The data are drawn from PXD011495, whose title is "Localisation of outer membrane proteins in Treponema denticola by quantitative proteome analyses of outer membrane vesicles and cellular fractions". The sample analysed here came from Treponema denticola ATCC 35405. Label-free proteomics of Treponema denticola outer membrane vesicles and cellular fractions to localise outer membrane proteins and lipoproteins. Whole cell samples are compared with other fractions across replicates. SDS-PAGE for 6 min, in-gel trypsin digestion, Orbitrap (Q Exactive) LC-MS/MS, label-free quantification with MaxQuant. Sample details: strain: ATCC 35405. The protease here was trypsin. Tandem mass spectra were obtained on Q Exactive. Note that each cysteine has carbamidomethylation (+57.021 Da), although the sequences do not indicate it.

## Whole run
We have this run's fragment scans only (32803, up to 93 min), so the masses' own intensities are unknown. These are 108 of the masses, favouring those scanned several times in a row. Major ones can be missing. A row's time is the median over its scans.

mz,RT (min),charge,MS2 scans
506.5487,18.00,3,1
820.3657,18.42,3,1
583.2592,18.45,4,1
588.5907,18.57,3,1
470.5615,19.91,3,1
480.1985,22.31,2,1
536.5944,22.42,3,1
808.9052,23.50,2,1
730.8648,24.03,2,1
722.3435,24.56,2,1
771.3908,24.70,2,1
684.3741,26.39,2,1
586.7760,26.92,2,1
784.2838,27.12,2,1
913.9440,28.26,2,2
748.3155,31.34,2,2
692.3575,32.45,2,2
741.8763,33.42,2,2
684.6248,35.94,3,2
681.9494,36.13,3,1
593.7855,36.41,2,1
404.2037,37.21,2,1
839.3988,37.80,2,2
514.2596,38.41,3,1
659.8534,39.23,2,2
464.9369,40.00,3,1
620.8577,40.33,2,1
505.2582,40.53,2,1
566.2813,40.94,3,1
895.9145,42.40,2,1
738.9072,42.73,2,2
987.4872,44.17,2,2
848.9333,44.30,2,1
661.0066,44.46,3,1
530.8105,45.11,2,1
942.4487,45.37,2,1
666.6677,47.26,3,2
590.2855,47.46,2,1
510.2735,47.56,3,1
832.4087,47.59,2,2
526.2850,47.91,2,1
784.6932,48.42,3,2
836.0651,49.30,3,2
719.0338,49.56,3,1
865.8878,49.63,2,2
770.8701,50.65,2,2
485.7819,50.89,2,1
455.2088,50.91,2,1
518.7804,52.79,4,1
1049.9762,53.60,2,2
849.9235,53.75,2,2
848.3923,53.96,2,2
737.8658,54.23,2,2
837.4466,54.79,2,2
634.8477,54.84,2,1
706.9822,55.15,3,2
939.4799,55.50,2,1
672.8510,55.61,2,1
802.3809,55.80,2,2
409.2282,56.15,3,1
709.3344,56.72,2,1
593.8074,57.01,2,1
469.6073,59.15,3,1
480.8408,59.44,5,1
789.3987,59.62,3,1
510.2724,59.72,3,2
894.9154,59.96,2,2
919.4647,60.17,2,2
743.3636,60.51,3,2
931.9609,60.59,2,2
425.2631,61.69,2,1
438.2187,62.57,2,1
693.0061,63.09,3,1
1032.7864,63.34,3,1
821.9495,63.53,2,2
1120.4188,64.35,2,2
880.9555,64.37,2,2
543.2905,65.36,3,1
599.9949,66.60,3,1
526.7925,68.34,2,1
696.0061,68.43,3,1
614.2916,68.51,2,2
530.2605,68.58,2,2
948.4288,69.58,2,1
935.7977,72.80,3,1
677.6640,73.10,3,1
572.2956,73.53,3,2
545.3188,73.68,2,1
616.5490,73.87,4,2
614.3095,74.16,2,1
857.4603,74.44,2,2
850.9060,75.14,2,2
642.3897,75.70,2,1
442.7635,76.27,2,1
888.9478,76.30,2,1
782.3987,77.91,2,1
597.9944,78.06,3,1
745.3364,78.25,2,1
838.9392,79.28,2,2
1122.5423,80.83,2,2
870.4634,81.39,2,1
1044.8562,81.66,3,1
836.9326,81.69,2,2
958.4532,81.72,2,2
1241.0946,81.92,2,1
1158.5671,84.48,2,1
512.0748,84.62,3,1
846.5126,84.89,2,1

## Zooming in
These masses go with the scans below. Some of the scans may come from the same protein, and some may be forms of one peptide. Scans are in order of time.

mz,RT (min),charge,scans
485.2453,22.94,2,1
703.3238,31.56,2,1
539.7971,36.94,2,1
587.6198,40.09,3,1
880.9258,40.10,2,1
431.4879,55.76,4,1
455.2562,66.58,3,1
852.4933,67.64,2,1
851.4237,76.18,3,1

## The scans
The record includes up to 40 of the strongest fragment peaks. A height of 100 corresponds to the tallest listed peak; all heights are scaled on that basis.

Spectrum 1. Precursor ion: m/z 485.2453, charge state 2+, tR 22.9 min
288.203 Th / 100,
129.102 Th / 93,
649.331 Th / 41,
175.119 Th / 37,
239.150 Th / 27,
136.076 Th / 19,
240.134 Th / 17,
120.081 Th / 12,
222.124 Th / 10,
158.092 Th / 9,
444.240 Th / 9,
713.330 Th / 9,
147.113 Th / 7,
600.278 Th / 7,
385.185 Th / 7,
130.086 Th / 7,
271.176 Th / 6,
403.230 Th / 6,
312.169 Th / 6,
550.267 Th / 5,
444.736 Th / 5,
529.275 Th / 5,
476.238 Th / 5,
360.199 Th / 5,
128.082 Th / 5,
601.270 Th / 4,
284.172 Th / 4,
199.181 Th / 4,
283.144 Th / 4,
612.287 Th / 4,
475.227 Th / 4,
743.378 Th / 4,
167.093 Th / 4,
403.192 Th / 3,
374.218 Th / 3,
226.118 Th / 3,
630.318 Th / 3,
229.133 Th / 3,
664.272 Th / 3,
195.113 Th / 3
Proposed sequence: QKYM(ox)DLR - confident
Protein: Large ribosomal subunit protein uL29 (rpmC, Q73PM4)
Assignments: 288.203 y2; 649.331 y5-64; 175.119 y1; 239.150 b2-18; 136.076 Imm-Y; 240.134 b2-17; 158.092 y1-17; 713.330 y5; 271.176 y2-17; 403.230 y3; 550.267 y4; 476.238 prec-18^2+; 664.272 b5-18

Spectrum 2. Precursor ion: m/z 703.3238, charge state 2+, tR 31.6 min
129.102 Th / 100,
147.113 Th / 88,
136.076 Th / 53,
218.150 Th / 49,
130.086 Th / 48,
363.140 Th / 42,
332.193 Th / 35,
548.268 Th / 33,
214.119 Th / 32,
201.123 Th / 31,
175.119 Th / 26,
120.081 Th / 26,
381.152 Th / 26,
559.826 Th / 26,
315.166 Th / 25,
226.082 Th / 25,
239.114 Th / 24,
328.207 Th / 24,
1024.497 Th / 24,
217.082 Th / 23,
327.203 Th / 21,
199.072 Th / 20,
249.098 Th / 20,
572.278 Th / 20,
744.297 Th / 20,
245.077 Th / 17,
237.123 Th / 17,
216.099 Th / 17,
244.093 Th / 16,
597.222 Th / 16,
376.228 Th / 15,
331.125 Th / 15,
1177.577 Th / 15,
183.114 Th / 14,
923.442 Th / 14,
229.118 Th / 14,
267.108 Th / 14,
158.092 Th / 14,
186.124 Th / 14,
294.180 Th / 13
Proposed sequence: NEHTDFISENAK as its M+1 isotope - confident
Protein: MutL protein (TDE_1024, Q73NX8)
Assignments: 129.102 y1-18; 147.113 y1; 218.150 y2; 130.086 y1-17; 363.140 b3-18; 332.193 y3; 548.268 y5; 201.123 y2-17; 120.081 Imm-F; 381.152 b3; 315.166 y3-17; 226.082 b2-18; 239.114 int HT; 1024.497 y9; 217.082 int TD; 199.072 int TD-18; 249.098 int EH-18; 572.278 y10-18^2+; 744.297 b6; 216.099 a2; 244.093 b2; 597.222 b5; 331.125 int SEN; 923.442 y8; 267.108 int EH

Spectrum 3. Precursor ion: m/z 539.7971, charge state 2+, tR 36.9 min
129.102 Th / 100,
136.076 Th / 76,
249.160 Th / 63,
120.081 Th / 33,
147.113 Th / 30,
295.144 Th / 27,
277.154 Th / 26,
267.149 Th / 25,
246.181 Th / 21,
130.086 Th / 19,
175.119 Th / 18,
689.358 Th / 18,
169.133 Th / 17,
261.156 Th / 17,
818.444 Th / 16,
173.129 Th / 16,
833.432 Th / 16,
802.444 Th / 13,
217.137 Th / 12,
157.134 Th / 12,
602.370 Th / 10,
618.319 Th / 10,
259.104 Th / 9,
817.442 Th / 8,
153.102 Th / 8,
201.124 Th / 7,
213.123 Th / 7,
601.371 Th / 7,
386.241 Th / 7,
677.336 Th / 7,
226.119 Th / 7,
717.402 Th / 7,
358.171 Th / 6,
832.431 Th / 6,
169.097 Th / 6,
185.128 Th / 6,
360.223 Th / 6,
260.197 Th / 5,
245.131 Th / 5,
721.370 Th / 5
Proposed sequence: IYLASGNVNK - confident
Protein: dITP/XTP pyrophosphatase (TDE_2271, Q73KE7)
Assignments: 129.102 y1-18; 136.076 Imm-Y; 249.160 a2; 147.113 y1; 277.154 b2; 130.086 y1-17; 689.358 y7; 261.156 y2; 818.444 b8; 802.444 y8; 157.134 int LA-28; 618.319 y6; 259.104 int SGN; 358.171 int SGNV; 185.128 int LA; 360.223 y3

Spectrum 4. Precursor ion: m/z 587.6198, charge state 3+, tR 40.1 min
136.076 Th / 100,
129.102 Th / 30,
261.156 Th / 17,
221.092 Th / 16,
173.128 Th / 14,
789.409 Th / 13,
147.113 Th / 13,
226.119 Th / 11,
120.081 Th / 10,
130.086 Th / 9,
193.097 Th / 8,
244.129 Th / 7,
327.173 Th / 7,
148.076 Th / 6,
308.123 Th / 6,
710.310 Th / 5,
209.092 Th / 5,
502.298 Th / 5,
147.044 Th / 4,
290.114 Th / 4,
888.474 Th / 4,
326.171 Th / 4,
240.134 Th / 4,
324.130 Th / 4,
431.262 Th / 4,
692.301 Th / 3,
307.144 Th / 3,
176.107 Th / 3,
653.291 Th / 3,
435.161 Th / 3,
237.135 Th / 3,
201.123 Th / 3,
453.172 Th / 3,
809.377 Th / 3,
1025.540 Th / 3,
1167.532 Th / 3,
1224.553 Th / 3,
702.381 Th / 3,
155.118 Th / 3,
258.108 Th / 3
Proposed sequence: YGSIEGEHVSAEAGINK - confident
Protein: dITP/XTP pyrophosphatase (TDE_2271, Q73KE7)
Assignments: 136.076 Imm-Y; 129.102 y1-18; 261.156 y2; 221.092 b2; 173.128 int SI-28; 789.409 y8; 147.113 y1; 130.086 y1-17; 193.097 a2; 244.129 y2-17; 308.123 b3; 502.298 y5; 290.114 b3-18; 888.474 y9; 324.130 int GEH; 431.262 y4; 237.135 int HV; 201.123 int SI; 453.172 int EGEH; 1025.540 y10; 702.381 y7; 258.108 int EAG

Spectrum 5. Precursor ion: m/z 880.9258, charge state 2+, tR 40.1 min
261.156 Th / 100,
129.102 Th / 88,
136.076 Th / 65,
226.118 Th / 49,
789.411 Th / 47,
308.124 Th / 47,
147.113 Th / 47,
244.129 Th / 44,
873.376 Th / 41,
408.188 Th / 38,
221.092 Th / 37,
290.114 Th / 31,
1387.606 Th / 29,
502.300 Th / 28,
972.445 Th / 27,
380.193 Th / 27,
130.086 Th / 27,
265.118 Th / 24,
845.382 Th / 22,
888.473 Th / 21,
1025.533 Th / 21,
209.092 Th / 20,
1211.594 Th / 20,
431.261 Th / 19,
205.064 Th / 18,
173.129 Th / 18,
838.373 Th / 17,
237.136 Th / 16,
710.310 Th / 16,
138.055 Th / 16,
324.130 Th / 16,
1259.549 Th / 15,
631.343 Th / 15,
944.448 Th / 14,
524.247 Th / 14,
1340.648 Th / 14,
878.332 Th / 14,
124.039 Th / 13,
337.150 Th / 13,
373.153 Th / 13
Same neutral mass as scan 4, in a different charge state and at about the same time. Shared peaks include scan 4's b3, y1, y2, y4, y5, y8, y9 and y10.
Proposed sequence: YGSIEGEHVSAEAGINK - confident
Protein: dITP/XTP pyrophosphatase (TDE_2271, Q73KE7)
Assignments: 261.156 y2; 129.102 y1-18; 136.076 Imm-Y; 789.411 y8; 308.124 b3; 147.113 y1; 244.129 y2-17; 873.376 b8; 221.092 b2; 290.114 b3-18; 1387.606 b14; 502.300 y5; 972.445 b9; 130.086 y1-17; 845.382 a8; 888.473 y9; 1025.533 y10; 1211.594 y12; 431.261 y4; 237.136 int HV; 324.130 int GEH; 1259.549 b12; 631.343 y6; 944.448 a9; 1340.648 y13

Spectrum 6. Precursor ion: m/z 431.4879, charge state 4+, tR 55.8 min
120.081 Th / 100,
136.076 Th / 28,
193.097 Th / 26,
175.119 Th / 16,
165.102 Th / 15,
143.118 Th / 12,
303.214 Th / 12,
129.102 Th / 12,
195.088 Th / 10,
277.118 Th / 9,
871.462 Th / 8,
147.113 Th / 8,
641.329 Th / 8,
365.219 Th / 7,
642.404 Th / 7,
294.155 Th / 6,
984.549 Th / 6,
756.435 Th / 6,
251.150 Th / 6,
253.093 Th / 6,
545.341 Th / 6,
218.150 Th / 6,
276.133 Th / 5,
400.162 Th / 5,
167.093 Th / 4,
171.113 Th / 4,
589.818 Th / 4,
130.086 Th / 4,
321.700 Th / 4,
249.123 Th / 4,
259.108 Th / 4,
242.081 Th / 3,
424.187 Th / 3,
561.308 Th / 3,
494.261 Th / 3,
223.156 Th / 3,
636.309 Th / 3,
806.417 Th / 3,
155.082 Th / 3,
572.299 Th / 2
Proposed sequence: FQAVVGHLDNPLEKR - confident
Protein: Large ribosomal subunit protein uL29 (rpmC, Q73PM4)
Assignments: 120.081 Imm-F; 175.119 y1; 143.118 int AV-28; 303.214 y2; 195.088 int GH; 871.462 y7; 294.155 int VGH; 984.549 y8; 756.435 y6; 251.150 int HL; 545.341 y4; 276.133 b2; 167.093 int GH-28; 171.113 int AV; 589.818 y10^2+; 321.700 y5^2+; 259.108 b2-17; 561.308 y9^2+; 223.156 int HL-28

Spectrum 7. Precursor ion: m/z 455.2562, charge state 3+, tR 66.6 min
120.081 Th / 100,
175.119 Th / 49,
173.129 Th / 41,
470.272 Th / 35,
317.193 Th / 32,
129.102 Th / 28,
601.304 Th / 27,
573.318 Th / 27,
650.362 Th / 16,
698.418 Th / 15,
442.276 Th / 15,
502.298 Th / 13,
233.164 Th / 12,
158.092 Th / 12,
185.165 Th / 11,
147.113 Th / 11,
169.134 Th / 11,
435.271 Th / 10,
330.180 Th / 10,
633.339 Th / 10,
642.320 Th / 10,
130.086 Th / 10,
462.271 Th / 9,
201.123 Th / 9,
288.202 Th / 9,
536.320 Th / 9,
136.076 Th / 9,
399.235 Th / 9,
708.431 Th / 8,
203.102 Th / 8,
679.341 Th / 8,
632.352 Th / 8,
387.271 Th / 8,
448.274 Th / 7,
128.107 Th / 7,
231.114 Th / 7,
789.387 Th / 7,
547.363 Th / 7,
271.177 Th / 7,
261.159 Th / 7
Proposed sequence: REIAMLNTFIR - confident
Protein: Large ribosomal subunit protein uL29 (rpmC, Q73PM4)
Assignments: 120.081 Imm-F; 175.119 y1; 470.272 b4; 650.362 y5; 442.276 a4; 233.164 int FI-28; 158.092 y1-17; 435.271 y3; 633.339 y5-17; 288.202 y2; 536.320 y4; 399.235 b3; 632.352 y5-18; 271.177 y2-17; 261.159 int FI

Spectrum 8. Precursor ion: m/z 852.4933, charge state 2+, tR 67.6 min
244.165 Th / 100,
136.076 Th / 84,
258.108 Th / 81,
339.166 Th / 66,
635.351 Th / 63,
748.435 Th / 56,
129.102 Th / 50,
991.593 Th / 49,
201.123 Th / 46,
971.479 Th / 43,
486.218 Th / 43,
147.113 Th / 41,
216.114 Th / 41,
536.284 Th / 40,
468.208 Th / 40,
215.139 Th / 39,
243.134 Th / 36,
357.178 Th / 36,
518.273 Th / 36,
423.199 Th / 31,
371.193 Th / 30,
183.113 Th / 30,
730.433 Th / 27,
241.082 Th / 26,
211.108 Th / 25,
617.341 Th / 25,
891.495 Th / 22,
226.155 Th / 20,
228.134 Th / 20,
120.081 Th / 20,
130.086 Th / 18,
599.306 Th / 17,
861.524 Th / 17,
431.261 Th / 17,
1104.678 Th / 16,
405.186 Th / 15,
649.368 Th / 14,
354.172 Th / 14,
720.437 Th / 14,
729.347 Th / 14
Proposed sequence: EVQELLPSHTIVLPK as its M+1 isotope - fairly confident
Protein: dITP/XTP pyrophosphatase (TDE_2271, Q73KE7)
Assignments: 244.165 y2; 339.166 b3-18; 635.351 int PSHTIV; 129.102 y1-18; 991.593 y9; 201.123 a2; 486.218 b4; 147.113 y1; 536.284 int PSHTI; 468.208 b4-18; 357.178 b3; 423.199 int PSHT; 371.193 int QEL; 211.108 b2-18; 226.155 y2-18; 130.086 y1-17; 599.306 b5; 1104.678 y10

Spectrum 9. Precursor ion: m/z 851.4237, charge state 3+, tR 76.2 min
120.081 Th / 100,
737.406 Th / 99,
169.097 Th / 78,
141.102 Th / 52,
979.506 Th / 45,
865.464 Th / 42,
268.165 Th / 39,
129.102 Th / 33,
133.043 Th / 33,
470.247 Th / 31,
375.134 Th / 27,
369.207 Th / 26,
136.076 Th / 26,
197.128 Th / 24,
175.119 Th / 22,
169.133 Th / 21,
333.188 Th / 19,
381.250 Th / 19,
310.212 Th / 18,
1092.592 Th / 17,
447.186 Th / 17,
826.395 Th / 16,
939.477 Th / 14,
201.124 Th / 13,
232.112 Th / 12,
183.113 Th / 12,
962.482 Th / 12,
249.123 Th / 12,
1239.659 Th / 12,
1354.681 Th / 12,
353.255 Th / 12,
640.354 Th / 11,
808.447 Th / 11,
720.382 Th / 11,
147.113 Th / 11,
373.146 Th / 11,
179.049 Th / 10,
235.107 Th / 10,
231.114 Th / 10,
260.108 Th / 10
Proposed sequence: APVLADDSGLCVDFLNGAPGIHSAR - confident
Protein: dITP/XTP pyrophosphatase (TDE_2271, Q73KE7)
Assignments: 120.081 Imm-F; 737.406 y7; 169.097 b2; 141.102 a2; 979.506 y10; 865.464 y9; 268.165 b3; 133.043 Imm-C(cam); 470.247 y4; 375.134 int CVD; 369.207 y7^2+; 197.128 int PV; 175.119 y1; 169.133 int PV-28; 333.188 y3; 381.250 b4; 310.212 int PVL; 1092.592 y11; 826.395 b9; 939.477 b10; 232.112 int CV-28; 962.482 y10-17; 1239.659 y12; 1354.681 y13; 353.255 a4; 640.354 y6; 808.447 y8; 720.382 y7-17; 260.108 int CV

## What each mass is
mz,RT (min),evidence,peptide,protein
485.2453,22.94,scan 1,QKYM(ox)DLR,rpmC
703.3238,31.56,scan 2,NEHTDFISENAK as its M+1 isotope,MutL protein (Q73NX8)
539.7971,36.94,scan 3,IYLASGNVNK,TDE_2271
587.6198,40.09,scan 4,YGSIEGEHVSAEAGINK,TDE_2271
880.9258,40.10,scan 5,YGSIEGEHVSAEAGINK,TDE_2271
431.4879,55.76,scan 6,FQAVVGHLDNPLEKR,rpmC
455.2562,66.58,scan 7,REIAMLNTFIR,rpmC
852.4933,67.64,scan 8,EVQELLPSHTIVLPK as its M+1 isotope,TDE_2271
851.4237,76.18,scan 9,APVLADDSGLCVDFLNGAPGIHSAR,TDE_2271

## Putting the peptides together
- Scans 1, 6 and 7: 3 peptides of Large ribosomal subunit protein uL29 (rpmC, Q73PM4). These scans cover residues 24-45 and 49-59 of its 69 residues.
- Scans 3, 4, 5, 8 and 9: 4 peptides of dITP/XTP pyrophosphatase (TDE_2271, Q73KE7). These scans cover residues 3-12, 15-29 and 61-102 of its 194 residues.